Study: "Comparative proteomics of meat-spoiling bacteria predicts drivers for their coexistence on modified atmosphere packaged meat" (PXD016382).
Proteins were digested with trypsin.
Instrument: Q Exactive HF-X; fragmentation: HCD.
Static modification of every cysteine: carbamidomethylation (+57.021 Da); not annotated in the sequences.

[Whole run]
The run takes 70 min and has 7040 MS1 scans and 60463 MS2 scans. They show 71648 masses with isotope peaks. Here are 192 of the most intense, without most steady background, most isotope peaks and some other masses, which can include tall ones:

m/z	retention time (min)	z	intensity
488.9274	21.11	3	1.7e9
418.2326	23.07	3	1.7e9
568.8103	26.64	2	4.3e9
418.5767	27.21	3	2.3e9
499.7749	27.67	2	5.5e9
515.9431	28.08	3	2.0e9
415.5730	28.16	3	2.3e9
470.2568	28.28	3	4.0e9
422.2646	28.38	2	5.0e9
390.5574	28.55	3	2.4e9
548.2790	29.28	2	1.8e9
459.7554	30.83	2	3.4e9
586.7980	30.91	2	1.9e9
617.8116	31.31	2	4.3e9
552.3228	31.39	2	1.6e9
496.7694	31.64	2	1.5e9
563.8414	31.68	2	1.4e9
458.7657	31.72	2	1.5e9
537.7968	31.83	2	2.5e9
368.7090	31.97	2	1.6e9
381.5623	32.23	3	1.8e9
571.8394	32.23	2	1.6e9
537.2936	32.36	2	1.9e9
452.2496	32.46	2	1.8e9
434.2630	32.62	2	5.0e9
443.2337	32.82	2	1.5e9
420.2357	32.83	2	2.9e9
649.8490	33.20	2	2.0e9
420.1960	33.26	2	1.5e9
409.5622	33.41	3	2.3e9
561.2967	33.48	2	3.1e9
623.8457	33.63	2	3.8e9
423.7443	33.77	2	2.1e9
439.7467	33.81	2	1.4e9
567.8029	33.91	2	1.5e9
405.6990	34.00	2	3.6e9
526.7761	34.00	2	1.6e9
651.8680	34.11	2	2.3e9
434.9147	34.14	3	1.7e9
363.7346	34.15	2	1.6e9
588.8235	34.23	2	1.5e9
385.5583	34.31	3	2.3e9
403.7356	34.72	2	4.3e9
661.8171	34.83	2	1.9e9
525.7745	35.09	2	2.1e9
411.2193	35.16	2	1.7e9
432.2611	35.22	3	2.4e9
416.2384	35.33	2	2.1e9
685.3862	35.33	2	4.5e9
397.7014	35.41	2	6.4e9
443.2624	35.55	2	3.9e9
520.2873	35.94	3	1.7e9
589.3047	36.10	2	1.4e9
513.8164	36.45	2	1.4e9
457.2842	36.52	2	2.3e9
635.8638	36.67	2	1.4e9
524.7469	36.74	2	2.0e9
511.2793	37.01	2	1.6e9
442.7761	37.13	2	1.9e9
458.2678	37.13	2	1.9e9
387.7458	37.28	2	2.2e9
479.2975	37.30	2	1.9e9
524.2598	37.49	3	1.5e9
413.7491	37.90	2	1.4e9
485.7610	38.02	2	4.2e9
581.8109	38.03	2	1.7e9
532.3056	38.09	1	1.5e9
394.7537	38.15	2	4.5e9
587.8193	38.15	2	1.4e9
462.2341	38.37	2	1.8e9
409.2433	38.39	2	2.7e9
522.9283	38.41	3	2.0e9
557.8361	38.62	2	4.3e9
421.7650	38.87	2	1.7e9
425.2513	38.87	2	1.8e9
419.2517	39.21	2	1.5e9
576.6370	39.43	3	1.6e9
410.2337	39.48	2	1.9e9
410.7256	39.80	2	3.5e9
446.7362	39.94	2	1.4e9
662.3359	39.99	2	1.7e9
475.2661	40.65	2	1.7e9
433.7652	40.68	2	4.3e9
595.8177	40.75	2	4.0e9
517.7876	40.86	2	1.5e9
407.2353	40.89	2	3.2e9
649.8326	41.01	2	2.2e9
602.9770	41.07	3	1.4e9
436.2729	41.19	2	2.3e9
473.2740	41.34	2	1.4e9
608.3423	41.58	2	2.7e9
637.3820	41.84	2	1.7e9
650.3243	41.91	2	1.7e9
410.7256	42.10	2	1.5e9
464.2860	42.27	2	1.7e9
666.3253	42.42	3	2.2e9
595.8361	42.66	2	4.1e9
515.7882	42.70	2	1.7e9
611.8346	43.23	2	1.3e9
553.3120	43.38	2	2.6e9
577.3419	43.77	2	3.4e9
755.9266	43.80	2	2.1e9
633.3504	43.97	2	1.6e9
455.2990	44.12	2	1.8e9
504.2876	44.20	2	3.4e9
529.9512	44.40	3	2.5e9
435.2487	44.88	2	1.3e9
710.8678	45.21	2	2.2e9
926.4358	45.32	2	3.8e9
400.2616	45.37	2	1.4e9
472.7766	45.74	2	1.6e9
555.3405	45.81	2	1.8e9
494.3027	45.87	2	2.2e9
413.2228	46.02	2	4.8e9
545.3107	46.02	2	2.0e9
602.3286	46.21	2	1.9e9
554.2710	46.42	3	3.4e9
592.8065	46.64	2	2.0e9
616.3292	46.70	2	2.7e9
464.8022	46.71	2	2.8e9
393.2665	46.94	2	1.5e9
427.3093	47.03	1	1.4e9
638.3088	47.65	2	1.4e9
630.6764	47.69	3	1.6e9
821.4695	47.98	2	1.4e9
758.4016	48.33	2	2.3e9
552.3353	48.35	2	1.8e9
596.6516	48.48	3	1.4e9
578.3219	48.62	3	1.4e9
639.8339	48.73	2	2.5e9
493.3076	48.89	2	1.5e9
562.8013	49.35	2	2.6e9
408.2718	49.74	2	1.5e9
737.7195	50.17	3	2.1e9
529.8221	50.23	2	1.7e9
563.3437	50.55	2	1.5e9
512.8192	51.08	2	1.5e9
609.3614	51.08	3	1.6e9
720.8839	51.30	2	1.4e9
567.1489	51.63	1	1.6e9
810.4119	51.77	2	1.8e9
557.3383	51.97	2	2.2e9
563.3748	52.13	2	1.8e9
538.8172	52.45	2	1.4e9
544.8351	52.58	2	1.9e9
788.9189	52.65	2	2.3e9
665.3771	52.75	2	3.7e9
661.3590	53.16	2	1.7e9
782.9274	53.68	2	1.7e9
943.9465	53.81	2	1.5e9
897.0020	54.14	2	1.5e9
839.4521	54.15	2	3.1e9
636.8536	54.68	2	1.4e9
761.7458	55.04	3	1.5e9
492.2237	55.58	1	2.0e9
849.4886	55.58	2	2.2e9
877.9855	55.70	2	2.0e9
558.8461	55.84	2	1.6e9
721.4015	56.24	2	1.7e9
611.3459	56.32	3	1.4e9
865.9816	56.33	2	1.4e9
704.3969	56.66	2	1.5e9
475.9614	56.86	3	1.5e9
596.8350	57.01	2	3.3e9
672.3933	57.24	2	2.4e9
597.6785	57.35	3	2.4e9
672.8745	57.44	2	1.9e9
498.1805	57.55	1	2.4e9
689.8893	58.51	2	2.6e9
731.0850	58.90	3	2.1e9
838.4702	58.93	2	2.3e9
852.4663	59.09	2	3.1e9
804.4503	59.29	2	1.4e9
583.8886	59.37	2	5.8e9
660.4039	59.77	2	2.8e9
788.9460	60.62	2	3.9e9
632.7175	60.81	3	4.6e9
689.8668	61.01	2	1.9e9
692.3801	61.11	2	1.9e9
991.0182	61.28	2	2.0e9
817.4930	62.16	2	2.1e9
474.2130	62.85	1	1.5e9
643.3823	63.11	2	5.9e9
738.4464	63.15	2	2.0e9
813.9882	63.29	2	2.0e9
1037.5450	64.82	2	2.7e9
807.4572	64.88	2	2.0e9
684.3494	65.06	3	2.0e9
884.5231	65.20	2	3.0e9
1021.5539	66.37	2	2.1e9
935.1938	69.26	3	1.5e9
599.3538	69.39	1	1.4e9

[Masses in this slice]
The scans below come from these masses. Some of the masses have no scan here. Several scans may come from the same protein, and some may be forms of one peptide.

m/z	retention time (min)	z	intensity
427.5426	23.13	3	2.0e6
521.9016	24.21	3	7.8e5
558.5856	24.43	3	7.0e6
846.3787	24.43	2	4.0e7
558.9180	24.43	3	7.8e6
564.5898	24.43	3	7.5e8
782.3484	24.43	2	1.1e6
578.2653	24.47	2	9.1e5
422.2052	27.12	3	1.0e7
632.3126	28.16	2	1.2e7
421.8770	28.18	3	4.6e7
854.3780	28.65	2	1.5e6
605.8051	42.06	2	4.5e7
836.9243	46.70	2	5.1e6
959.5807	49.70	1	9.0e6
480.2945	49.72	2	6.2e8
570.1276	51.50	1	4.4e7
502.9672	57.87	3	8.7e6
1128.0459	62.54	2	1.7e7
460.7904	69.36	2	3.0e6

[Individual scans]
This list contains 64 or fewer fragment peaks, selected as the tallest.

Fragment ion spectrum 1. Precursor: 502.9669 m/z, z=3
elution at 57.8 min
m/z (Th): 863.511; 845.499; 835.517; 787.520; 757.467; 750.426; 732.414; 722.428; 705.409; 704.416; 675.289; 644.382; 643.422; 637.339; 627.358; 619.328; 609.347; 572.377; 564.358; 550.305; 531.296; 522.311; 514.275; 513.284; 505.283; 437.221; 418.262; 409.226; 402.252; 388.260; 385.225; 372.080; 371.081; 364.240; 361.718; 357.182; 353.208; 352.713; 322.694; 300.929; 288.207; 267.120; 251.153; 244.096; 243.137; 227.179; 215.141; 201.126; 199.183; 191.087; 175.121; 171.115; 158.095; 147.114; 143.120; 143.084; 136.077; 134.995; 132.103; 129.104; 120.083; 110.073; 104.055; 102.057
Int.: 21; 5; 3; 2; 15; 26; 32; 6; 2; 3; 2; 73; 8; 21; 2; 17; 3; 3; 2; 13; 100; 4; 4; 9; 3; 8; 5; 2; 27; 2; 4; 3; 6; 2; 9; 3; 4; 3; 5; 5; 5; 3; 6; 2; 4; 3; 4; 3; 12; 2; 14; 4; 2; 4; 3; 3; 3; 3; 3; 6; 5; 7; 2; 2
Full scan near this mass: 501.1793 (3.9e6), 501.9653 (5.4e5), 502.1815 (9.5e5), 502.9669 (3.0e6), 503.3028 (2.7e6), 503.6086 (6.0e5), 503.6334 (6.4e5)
Assignment: GELHLSILIENLR
Certainty: near certain
Peak annotations:
531.296: y4
644.382: y5
732.414: b7-18
402.252: y3
750.426: b7
863.511: b8
637.339: b6
619.328: b6-18
757.467: y6
175.121: y1
550.305: b5
199.183: int. IL-28
513.284: y4-18
437.221: b4
110.073: immonium H
251.153: int. LH
722.428: a7
288.207: y2
322.694: y5^2+
845.499: b8-18
514.275: y4-17
243.137: int. EL
522.311: a5
215.141: int. EL-28
385.225: y3-17
227.179: int. IL
357.182: int. IEN
609.347: a6
201.126: int. LS
835.517: a8
102.057: immonium E
244.096: int. EN
627.358: y5-17
364.240: int. LHL
409.226: a4
158.095: y1-17

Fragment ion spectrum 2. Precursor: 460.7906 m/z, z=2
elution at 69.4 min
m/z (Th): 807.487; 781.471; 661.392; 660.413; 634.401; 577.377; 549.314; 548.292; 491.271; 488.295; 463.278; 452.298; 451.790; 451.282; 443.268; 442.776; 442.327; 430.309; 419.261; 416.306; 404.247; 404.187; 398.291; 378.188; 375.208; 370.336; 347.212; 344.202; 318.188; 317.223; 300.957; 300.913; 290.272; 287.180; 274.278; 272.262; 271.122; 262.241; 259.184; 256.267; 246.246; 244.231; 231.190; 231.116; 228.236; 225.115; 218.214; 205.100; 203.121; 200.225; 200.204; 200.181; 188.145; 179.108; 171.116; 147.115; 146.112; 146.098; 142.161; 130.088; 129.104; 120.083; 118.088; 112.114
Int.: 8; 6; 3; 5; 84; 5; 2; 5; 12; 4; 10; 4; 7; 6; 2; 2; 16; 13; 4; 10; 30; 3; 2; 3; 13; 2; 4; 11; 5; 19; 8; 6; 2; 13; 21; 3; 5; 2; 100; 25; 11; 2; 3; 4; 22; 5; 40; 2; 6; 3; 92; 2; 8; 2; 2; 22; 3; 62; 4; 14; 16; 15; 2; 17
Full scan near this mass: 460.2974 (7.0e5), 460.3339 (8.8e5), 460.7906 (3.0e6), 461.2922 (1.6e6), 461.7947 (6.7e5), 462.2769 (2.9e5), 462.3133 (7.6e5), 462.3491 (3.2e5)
Assignment: [+26.0157]-LFGFLGLK
Certainty: very likely
Peak annotations:
259.184: a2
634.401: y6
147.115: y1
317.223: y3
112.114: a1
129.104: y1-18
120.083: immonium F
130.088: y1-17
287.180: b2
375.208: int. GFLG
430.309: y4
491.271: b4
344.202: b3
463.278: a4
781.471: y7
577.377: y5

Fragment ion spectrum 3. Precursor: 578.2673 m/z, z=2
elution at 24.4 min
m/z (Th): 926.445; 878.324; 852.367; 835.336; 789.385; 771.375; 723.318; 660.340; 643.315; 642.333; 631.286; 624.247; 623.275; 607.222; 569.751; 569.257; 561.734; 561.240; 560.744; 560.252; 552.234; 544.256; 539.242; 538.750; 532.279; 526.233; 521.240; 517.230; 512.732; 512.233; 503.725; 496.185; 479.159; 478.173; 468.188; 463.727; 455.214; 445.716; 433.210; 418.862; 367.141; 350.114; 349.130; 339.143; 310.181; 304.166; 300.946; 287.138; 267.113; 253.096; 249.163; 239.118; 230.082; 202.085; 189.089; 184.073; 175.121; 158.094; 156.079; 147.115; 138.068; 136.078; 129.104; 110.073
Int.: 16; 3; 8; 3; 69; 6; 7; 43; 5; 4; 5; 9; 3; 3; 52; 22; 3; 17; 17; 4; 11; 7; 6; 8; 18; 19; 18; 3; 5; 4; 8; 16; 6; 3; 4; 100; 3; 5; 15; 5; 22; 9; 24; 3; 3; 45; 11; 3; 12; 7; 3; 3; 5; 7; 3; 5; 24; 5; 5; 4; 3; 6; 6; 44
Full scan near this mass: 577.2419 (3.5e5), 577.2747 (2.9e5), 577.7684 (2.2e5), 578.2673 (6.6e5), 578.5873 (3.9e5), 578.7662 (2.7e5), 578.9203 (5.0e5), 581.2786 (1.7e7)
Assignment: NDHEQVEER
Certainty: near certain
Peak annotations:
463.727: y7^2+
789.385: y6
569.751: parent-17^2+
304.166: y2
110.073: immonium H
660.340: y5
349.130: b3-18
175.121: y1
569.257: parent-18^2+
367.141: b3
532.279: y4
521.240: y8^2+
926.445: y7
496.185: b4
433.210: y3
267.113: int. HE
624.247: b5
350.114: b3-17
852.367: b7
723.318: b6
253.096: int. DH
202.085: a2
771.375: y6-18
479.159: b4-17
158.094: y1-17
643.315: y5-17
230.082: b2
512.732: y8-17^2+
468.188: a4
642.333: y5-18
512.233: y8-18^2+
239.118: int. HE-28
455.214: y7-17^2+
339.143: a3
607.222: b5-17
478.173: b4-18
835.336: b7-17
287.138: y2-17

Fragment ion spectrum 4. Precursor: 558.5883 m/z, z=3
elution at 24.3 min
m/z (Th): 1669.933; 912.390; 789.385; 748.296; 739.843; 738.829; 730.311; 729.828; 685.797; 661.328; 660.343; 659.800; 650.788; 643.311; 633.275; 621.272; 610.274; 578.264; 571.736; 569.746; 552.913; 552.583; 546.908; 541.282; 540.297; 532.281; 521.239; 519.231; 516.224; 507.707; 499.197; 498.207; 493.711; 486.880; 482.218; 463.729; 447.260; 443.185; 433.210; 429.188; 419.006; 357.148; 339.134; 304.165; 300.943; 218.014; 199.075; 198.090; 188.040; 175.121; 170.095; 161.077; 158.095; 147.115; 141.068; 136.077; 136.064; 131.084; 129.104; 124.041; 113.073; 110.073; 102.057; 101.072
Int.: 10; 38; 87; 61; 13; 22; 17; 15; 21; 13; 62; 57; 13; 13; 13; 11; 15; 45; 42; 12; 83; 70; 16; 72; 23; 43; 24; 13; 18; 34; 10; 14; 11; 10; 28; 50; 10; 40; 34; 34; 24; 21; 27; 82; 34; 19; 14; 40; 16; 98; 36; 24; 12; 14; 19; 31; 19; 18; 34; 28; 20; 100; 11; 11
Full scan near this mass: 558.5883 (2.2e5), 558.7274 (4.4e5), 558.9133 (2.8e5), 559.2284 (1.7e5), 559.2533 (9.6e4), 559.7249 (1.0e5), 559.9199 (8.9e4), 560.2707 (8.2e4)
Relative to scan 3, this peptide measures about 518.22 Da heavier. Recurring here: that scan's y1, y2, y3, y4, y5, y6, y7^2+ and y8^2+. Moved by the same mass: scan 3's b2 to 748.296 (b7 here).
Assignment: QSGT[-18.0106]YNDHEQVEER
Certainty: likely
Next best: QS[-18.0106]GTYNDHEQVEER - long shot
Same sequence; the site is what is uncertain.
Peak annotations for the leading candidate:
110.073: immonium H
175.121: y1
789.385: y6
552.913: parent-17^3+
304.165: y2
552.583: parent-18^3+
660.343: y5
748.296: b7
659.800: y10^2+
463.729: y7^2+
578.264: y9^2+
532.281: y4
571.736: b10^2+
198.090: b2-18
443.185: b8^2+
433.210: y3
507.707: b9^2+
136.077: immonium Y
339.134: b4-17
521.239: y8^2+
685.797: b12^2+
113.073: int. GT[-18.0106]-28
141.068: int. GT[-18.0106]
729.828: y12^2+
199.075: b2-17
643.311: y5-17
519.231: b5
633.275: b6
650.788: y10-18^2+
158.095: y1-17
569.746: y9-17^2+
621.272: b11^2+
102.057: immonium E
101.072: a1
499.197: b9-17^2+

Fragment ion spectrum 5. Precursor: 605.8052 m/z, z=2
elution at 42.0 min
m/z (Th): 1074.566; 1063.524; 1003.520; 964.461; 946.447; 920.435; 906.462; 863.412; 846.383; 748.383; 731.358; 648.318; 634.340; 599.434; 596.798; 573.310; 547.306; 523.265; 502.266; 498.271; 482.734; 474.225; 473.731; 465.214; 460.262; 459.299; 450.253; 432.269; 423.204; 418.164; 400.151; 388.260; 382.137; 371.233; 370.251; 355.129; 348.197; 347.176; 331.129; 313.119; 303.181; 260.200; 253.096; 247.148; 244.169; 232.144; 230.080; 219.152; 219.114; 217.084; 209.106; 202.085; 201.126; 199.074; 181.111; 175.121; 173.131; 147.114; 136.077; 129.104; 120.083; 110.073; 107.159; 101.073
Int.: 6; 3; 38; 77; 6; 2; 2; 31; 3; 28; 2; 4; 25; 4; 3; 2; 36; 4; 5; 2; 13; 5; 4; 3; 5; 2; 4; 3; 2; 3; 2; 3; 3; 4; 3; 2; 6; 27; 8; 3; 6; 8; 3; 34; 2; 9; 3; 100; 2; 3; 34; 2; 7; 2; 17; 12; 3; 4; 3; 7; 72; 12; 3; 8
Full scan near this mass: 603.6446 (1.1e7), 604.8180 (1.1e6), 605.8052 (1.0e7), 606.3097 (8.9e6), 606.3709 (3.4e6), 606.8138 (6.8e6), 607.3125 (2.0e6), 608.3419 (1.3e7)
Assignment: FVTN[+0.9840]NSPFAGR
Certainty: near certain
Peak annotations:
219.152: a2
964.461: y9
120.083: immonium F
547.306: y5
247.148: b2
863.412: y8
748.383: y7
634.340: y6
482.734: y9^2+
175.121: y1
232.144: y2
331.129: int. TN[+0.9840]N
201.126: int. VT
348.197: b3
303.181: y3
946.447: y9-18
474.225: y9-17^2+
450.253: y4
473.731: y9-18^2+
523.265: y10-18^2+
230.080: int. N[+0.9840]N
217.084: int. TN[+0.9840]
846.383: y8-17
418.164: int. TN[+0.9840]NS
596.798: parent-18^2+
173.131: int. VT-28
1063.524: y10
313.119: int. TN[+0.9840]N-18
202.085: int. NS
219.114: int. FA
731.358: y7-17
423.204: y8-18^2+
199.074: int. TN[+0.9840]-18

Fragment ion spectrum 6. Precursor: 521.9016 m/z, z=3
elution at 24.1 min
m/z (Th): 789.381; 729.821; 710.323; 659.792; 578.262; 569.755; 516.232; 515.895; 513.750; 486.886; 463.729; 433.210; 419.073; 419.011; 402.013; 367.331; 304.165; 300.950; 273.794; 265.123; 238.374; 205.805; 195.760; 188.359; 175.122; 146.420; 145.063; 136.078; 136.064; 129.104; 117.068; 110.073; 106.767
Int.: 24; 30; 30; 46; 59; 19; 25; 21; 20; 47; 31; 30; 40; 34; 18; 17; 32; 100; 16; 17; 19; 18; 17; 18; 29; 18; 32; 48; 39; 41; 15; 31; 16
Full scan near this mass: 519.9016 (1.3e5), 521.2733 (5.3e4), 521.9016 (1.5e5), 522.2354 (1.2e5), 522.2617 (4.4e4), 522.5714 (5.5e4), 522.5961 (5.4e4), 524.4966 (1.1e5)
Relative to scan 3, the neutral mass is about 408.16 Da heavier. Shared peaks include scan 3's y1, y2, y3, y6 and y7^2+.
Assignment: SGTYNDHEQVEER
Certainty: near certain
Peak annotations:
578.262: y9^2+
136.078: immonium Y
659.792: y10^2+
304.165: y2
145.063: b2
463.729: y7^2+
110.073: immonium H
710.323: y11^2+
729.821: y12-18^2+
433.210: y3
175.122: y1
516.232: parent-17^3+
789.381: y6
515.895: parent-18^3+
569.755: y9-17^2+
265.123: int. TY
117.068: a2

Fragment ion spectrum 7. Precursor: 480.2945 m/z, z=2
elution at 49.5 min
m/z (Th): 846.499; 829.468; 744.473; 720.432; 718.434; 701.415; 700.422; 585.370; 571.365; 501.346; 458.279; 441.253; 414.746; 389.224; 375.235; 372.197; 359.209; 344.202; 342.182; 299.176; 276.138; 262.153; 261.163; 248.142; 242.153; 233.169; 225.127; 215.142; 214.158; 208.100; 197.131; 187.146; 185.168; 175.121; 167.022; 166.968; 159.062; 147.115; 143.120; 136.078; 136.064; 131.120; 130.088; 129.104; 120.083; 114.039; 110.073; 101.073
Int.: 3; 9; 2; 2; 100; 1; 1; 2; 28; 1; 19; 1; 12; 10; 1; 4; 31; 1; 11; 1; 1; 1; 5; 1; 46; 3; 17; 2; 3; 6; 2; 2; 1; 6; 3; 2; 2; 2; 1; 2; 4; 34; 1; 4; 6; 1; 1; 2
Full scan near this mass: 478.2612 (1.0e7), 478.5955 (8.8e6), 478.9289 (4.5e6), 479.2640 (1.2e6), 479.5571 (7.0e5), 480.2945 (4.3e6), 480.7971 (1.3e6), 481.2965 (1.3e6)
Assignment: LQFLVPSR
Certainty: near certain
Peak annotations:
718.434: y6
242.153: b2
359.209: y3
571.365: y5
458.279: y4
225.127: b2-17
414.746: y7-18^2+
342.182: y3-17
389.224: b3
829.468: y7-17
120.083: immonium F
175.121: y1
261.163: int. FL
372.197: b3-17
846.499: y7
214.158: a2
233.169: int. FL-28
197.131: int. VP
101.073: immonium Q
248.142: int. QF-28
441.253: y4-17
276.138: int. QF
262.153: y2
700.422: y6-18

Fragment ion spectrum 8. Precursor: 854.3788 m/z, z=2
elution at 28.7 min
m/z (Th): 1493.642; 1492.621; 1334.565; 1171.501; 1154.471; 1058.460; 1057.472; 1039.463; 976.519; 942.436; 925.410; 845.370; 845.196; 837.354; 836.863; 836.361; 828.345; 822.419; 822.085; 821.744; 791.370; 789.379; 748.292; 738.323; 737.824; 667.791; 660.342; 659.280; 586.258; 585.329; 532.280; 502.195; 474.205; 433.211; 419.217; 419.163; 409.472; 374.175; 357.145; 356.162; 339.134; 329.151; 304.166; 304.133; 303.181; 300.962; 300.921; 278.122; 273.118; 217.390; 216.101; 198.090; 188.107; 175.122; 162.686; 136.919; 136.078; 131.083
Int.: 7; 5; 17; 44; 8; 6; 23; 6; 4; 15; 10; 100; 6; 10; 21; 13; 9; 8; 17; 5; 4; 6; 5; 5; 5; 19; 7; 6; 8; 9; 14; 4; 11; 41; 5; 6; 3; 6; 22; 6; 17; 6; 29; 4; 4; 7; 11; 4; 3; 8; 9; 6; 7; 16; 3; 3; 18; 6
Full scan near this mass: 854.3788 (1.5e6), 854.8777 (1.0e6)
Relative to scan 6, this peptide measures about 144.06 Da heavier. Shared peaks include that scan's y1, y2, y3 and y6.
Assignment: QSGTYNDH[+15.9949]EQVEER
Certainty: very likely
Peak annotations:
845.370: parent-18^2+
1171.501: y9
433.211: y3
304.166: y2
1057.472: y8
357.145: b4-17
667.791: y10^2+
136.078: immonium Y
1334.565: y10
175.122: y1
942.436: y7
532.280: y4
925.410: y7-17
216.101: b2
1154.471: y9-17
586.258: y9^2+
188.107: a2
660.342: y5
374.175: b4
1039.463: y8-18
198.090: b2-18
659.280: y10-17^2+
356.162: b4-18
789.379: y6
738.323: y12-17^2+
1492.621: y12
737.824: y12-18^2+
748.292: b7-18
273.118: b3

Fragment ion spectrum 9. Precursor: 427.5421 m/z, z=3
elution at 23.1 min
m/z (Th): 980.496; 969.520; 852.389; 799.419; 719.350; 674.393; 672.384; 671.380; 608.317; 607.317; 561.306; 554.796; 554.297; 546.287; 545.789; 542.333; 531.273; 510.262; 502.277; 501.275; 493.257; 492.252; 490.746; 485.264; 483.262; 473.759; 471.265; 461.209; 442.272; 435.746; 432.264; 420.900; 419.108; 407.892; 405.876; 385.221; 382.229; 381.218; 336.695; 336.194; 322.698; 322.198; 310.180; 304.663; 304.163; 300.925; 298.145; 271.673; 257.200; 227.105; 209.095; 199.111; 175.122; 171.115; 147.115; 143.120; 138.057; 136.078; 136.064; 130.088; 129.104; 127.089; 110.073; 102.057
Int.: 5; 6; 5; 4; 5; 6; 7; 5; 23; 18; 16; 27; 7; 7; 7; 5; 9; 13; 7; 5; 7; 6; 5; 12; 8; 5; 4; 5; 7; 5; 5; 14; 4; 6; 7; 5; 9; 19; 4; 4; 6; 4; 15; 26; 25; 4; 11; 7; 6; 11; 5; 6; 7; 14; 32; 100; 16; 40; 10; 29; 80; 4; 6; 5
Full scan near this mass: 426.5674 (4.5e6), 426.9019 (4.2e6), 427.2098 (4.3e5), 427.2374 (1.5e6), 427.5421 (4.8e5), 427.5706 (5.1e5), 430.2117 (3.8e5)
Assignment: AM[+15.9949]DSNAIEKER via the M+1 peak
Certainty: very likely
Peak annotations:
304.163: y2
561.306: y4
531.273: y9^2+
405.876: parent-64^3+
175.122: y1
674.393: y5
102.057: immonium E
473.759: y8^2+
432.264: y3

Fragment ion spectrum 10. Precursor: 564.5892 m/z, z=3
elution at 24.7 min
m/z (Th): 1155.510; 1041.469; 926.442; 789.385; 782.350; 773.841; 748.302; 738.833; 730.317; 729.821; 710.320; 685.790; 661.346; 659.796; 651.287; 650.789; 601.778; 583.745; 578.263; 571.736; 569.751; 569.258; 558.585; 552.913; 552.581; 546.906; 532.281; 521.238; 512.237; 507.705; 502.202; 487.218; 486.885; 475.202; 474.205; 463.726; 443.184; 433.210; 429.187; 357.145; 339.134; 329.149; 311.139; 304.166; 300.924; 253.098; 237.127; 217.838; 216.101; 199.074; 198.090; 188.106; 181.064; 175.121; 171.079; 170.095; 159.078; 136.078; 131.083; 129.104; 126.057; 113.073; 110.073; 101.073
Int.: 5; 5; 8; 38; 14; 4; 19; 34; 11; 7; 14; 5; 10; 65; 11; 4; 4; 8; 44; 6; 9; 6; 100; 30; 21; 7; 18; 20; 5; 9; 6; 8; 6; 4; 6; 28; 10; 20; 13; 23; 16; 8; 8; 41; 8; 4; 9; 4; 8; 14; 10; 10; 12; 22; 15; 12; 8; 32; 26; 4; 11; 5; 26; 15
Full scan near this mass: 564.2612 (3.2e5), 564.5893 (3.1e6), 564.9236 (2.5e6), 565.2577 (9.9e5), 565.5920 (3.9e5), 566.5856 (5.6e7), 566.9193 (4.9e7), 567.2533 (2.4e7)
Relative to scan 8, this peptide measures about 16.00 Da lighter. Recurring here: that scan's b2, y1, y2, y3, y4 and y6. Moved by the same mass, divided by the ion's charge: that scan's y7 to 926.442, y8 to 1041.469, y9 to 1155.510, y9^2+ to 578.263, y10^2+ to 659.796.
Assignment: QSGTYNDHEQVEER
Certainty: near certain
Peak annotations:
558.585: parent-18^3+
659.796: y10^2+
578.263: y9^2+
304.166: y2
789.385: y6
738.833: y12^2+
136.078: immonium Y
463.726: y7^2+
110.073: immonium H
131.083: int. GT-28
357.145: b4-17
175.121: y1
433.210: y3
521.238: y8^2+
748.302: b7-18
532.281: y4
101.073: a1
782.350: y13^2+
199.074: b2-17
710.320: y11^2+
651.287: b6
730.317: y12-17^2+
198.090: b2-18
443.184: b8-18^2+
188.106: a2
507.705: b9-18^2+
569.751: y9-17^2+
926.442: y7
159.078: int. GT
216.101: b2
729.821: y12-18^2+
569.258: y9-18^2+
571.736: b10-18^2+
685.790: b12-18^2+
512.237: y8-18^2+
1041.469: y8
1155.510: y9
253.098: int. DH
650.789: y10-18^2+
773.841: y13-17^2+

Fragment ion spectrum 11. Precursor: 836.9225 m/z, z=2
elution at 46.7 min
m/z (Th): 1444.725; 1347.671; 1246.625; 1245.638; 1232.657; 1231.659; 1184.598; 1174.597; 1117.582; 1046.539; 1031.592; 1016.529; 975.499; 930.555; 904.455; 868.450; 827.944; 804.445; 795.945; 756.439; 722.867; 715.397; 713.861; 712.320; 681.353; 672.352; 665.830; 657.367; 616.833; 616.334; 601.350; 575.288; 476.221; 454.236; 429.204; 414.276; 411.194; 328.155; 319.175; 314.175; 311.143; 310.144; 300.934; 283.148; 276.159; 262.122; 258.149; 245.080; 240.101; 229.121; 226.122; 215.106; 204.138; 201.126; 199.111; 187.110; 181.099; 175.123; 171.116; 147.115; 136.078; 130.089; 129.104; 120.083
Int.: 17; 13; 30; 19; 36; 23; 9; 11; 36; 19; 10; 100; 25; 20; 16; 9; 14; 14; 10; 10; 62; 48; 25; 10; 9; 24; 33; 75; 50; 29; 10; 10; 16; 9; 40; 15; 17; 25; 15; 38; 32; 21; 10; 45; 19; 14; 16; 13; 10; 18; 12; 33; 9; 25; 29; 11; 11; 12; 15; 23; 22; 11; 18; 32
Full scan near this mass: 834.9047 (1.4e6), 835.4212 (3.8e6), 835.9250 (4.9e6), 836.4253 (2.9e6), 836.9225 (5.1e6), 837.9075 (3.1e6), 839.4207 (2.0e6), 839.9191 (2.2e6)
Assignment: VEPTETPDAW[+15.9949]IVSGR
Certainty: likely
Peak annotations:
1016.529: y9
722.867: y13^2+
715.397: y6-18
429.204: int. PTET
1117.582: y10
665.830: y12-17^2+
1246.625: y11
328.155: int. EPT
713.861: y13-18^2+
201.126: a2
310.144: int. EPT-18
229.121: b2
1444.725: y13
319.175: y3
804.445: y7
1347.671: y12
175.123: y1

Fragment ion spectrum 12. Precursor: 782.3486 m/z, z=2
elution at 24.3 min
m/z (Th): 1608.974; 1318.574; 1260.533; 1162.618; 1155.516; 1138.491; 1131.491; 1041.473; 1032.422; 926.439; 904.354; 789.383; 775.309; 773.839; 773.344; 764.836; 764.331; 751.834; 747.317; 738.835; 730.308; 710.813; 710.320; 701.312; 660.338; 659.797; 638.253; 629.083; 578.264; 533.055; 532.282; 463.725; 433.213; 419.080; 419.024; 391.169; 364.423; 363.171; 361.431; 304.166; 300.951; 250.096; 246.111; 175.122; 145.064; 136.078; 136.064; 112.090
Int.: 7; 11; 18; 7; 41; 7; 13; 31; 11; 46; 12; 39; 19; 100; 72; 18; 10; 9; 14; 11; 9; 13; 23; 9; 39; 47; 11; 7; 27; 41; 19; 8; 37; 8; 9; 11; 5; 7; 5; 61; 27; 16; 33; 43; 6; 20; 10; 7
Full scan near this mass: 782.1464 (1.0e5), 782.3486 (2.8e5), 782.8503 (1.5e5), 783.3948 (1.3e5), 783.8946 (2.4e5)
Same neutral mass as scan 6, in a different charge state and at about the same time. The peaks in common include scan 6's y1, y2, y3, y6, y7^2+, y9^2+, y10^2+ and y11^2+.
Assignment: SGTYNDHEQVEER
Certainty: near certain
Peak annotations:
773.839: parent-17^2+
773.344: parent-18^2+
304.166: y2
659.797: y10^2+
926.439: y7
175.122: y1
1155.516: y9
789.383: y6
660.338: y5
433.213: y3
246.111: b3
1041.473: y8
578.264: y9^2+
710.320: y11^2+
136.078: immonium Y
532.282: y4
775.309: b7
1260.533: b11
747.317: a7
1131.491: b10
904.354: b8
638.253: b6
1318.574: y10
391.169: b4-18
738.835: y12^2+
1032.422: b9
730.308: y12-17^2+
701.312: y11-18^2+
463.725: y7^2+
1138.491: y9-17
112.090: immonium R-17
145.064: b2

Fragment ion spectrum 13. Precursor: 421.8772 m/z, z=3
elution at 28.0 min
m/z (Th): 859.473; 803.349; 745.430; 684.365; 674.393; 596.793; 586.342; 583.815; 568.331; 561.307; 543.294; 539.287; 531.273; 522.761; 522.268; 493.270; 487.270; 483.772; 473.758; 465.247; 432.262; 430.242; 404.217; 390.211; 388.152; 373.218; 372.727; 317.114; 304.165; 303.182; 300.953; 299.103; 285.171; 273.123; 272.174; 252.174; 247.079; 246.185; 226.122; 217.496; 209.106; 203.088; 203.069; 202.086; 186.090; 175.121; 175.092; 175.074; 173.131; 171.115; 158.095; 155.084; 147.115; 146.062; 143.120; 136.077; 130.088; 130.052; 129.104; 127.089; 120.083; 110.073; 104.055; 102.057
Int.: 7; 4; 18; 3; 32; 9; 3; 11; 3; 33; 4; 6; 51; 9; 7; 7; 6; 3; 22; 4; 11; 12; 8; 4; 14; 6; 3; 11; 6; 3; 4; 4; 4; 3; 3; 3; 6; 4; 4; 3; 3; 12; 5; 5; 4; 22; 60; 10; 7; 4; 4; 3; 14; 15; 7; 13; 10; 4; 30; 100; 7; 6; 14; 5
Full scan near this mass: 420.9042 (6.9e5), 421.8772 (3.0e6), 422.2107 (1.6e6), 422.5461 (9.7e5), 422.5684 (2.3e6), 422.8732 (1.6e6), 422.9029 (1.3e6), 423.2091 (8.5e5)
Assignment: AMDSNAIEKER
Certainty: near certain
Peak annotations:
175.092: a2
531.273: y9^2+
561.307: y4
674.393: y5
175.121: y1
473.758: y8^2+
745.430: y6
104.055: immonium M
388.152: int. DSNA
430.242: y7^2+
203.088: b2
317.114: int. DSN
432.262: y3
175.074: int. DS-28
596.793: y10^2+
522.761: y9-17^2+
859.473: y7
522.268: y9-18^2+
373.218: y6^2+
304.165: y2
247.079: int. MD
102.057: immonium E
202.086: int. SN
203.069: int. DS
299.103: int. DSN-18
543.294: y4-18
158.095: y1-17
186.090: int. NA
465.247: y8-17^2+
273.123: int. SNA

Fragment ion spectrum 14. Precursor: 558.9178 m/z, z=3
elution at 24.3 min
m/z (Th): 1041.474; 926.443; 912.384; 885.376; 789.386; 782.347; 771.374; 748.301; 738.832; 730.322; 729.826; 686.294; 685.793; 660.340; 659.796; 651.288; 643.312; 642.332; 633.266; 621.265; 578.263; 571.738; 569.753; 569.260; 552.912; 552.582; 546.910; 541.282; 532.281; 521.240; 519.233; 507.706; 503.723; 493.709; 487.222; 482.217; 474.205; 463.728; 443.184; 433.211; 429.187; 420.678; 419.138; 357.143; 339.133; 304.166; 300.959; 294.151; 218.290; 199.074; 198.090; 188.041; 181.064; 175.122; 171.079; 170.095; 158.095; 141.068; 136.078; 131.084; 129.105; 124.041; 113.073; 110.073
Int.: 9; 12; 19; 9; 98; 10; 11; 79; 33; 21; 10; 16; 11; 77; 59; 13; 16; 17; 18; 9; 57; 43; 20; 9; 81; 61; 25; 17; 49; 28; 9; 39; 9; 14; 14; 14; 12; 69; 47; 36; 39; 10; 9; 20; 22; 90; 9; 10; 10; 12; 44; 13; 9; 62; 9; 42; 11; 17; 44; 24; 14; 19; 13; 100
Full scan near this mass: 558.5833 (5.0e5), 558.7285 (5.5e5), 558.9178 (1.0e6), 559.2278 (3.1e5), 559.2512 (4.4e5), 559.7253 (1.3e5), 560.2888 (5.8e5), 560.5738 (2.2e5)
Against scan 10, this peptide measures about 17.01 Da lighter. Recurring here: that scan's y7, y7^2+, y8, y8^2+, y9^2+, y10^2+, y12^2+ and y13^2+.
Assignment: [-17.0265]-QSGTYNDHEQVEER
Certainty: very likely
Peak annotations:
110.073: immonium H
789.386: y6
304.166: y2
552.912: parent-18^3+
660.340: y5
463.728: y7^2+
175.122: y1
659.796: y10^2+
578.263: y9^2+
532.281: y4
136.078: immonium Y
433.211: y3
738.832: y12^2+
521.240: y8^2+
339.133: b4-18
730.322: y12-17^2+
569.753: y9-17^2+
357.143: b4
642.332: y5-18
643.312: y5-17
651.288: y10-17^2+
926.443: y7
199.074: b2
771.374: y6-18
158.095: y1-17
729.826: y12-18^2+
782.347: y13^2+
569.260: y9-18^2+
181.064: b2-18
171.079: a2
1041.474: y8

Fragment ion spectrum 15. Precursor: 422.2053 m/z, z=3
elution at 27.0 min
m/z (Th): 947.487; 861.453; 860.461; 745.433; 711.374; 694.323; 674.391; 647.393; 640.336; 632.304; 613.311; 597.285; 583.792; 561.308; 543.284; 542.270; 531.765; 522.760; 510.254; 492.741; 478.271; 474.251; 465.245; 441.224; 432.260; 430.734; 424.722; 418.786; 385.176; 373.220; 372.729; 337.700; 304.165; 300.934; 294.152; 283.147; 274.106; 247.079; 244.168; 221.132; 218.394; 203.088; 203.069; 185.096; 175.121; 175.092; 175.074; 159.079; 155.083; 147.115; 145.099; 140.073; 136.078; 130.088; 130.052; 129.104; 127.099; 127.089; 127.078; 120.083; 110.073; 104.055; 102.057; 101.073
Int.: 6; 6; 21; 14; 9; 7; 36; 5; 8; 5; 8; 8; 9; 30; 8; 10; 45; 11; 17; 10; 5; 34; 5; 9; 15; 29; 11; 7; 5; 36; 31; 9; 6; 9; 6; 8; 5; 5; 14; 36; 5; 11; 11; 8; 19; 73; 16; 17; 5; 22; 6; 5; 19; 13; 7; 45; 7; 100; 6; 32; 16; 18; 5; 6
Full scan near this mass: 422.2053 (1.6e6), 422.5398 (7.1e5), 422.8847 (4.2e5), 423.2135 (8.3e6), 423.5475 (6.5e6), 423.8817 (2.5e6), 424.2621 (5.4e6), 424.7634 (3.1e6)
Compared with scan 13, this peptide measures about 0.98 Da heavier. Shared peaks include that scan's b2, y1, y2, y3, y4, y5, y6 and y6^2+. Moved by the same mass, divided by the ion's charge: scan 13's y7 to 860.461, y7^2+ to 430.734, y8^2+ to 474.251, y9^2+ to 531.765, y10^2+ to 597.285.
Assignment: AMDSN[+0.9840]AIEKER
Certainty: near certain
Peak annotations:
175.092: a2
531.765: y9^2+
373.220: y6^2+
674.391: y5
474.251: y8^2+
561.308: y4
430.734: y7^2+
860.461: y7
175.121: y1
104.055: immonium M
175.074: int. DS-28
432.260: y3
745.433: y6
522.760: y9-18^2+
203.069: int. DS
203.088: b2
337.700: y5^2+
597.285: y10^2+
947.487: y8
304.165: y2
102.057: immonium E
247.079: int. MD
274.106: int. SN[+0.9840]A
465.245: y8-18^2+

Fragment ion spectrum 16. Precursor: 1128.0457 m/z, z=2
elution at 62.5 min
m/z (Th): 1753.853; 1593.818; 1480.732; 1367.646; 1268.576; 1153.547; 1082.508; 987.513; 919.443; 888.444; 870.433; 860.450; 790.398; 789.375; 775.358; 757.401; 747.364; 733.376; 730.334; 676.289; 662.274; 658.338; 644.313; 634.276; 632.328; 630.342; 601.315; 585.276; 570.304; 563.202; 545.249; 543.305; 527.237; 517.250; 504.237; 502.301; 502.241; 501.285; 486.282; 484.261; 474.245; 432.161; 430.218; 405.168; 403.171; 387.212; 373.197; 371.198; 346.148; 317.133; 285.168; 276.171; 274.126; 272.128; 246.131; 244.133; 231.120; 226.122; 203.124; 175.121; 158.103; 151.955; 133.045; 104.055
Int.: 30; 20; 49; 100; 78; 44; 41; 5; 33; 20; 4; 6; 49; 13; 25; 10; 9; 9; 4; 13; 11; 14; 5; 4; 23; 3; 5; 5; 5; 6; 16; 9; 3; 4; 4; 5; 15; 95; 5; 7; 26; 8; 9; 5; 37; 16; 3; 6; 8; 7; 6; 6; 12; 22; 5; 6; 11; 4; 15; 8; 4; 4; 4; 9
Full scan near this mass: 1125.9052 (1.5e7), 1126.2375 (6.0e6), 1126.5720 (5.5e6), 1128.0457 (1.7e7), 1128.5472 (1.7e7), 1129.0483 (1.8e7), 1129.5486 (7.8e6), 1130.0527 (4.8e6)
Assignment: MVDGVCLIVDAYEGTMPQTR
Certainty: near certain
Peak annotations:
1367.646: y12
501.285: y4
1268.576: y11
1480.732: y13
790.398: y7
1153.547: y10
1082.508: y9
403.171: b4
919.443: y8
1753.853: y15
474.245: a5
775.358: b7
632.328: y5
272.128: int. VDG
888.444: b8
1593.818: y14
387.212: int. CLI
203.124: a2
502.241: b5
274.126: int. CL
231.120: b2
662.274: b6
747.364: a7
104.055: immonium M
733.376: y6
430.218: int. GVCL
346.148: b3
432.161: int. DGVC
175.121: y1
317.133: int. GVC
484.261: y4-17
276.171: y2
860.450: a8
371.198: int. VDGV
486.282: int. VCLI
246.131: int. CL-28
987.513: b9
634.276: a6
870.433: b8-18
133.045: immonium C(cam)
226.122: int. PQ
373.197: int. VCL

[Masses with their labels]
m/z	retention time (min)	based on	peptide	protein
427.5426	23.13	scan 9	AM[+15.9949]DSNAIEKER via the M+1 peak	typA
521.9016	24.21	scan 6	SGTYNDHEQVEER	typA
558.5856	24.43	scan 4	QSGT[-18.0106]YNDHEQVEER (site uncertain)	typA
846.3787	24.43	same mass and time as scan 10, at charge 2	QSGTYNDHEQVEER	typA
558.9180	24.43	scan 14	[-17.0265]-QSGTYNDHEQVEER	typA
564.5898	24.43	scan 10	QSGTYNDHEQVEER	typA
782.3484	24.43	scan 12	SGTYNDHEQVEER	typA
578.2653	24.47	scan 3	NDHEQVEER	typA
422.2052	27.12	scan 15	AMDSN[+0.9840]AIEKER	typA
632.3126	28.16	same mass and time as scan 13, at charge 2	AMDSNAIEKER	typA
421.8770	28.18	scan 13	AMDSNAIEKER	typA
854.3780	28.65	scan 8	QSGTYNDH[+15.9949]EQVEER	typA
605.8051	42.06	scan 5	FVTN[+0.9840]NSPFAGR	typA
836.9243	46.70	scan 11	VEPTETPDAW[+15.9949]IVSGR (uncertain)	typA, if the peptide is right
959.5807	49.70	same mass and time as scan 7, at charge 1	LQFLVPSR	typA
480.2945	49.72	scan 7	LQFLVPSR	typA
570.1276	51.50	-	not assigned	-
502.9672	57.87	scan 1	GELHLSILIENLR	typA
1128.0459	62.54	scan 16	MVDGVCLIVDAYEGTMPQTR	typA
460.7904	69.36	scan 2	[+26.0157]-LFGFLGLK	typA

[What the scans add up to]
- Scans 1, 2, 3, 4, 5, 6, 7, 8, 9, 10, 12, 13, 14, 15 and 16: 9 peptides of Large ribosomal subunit assembly factor BipA (typA, A0A1D2L7H3). These scans cover residues 30-54, 93-112, 258-265, 315-325, 366-378 and 443-450 of its 609 residues. Scan 11 may belong here too.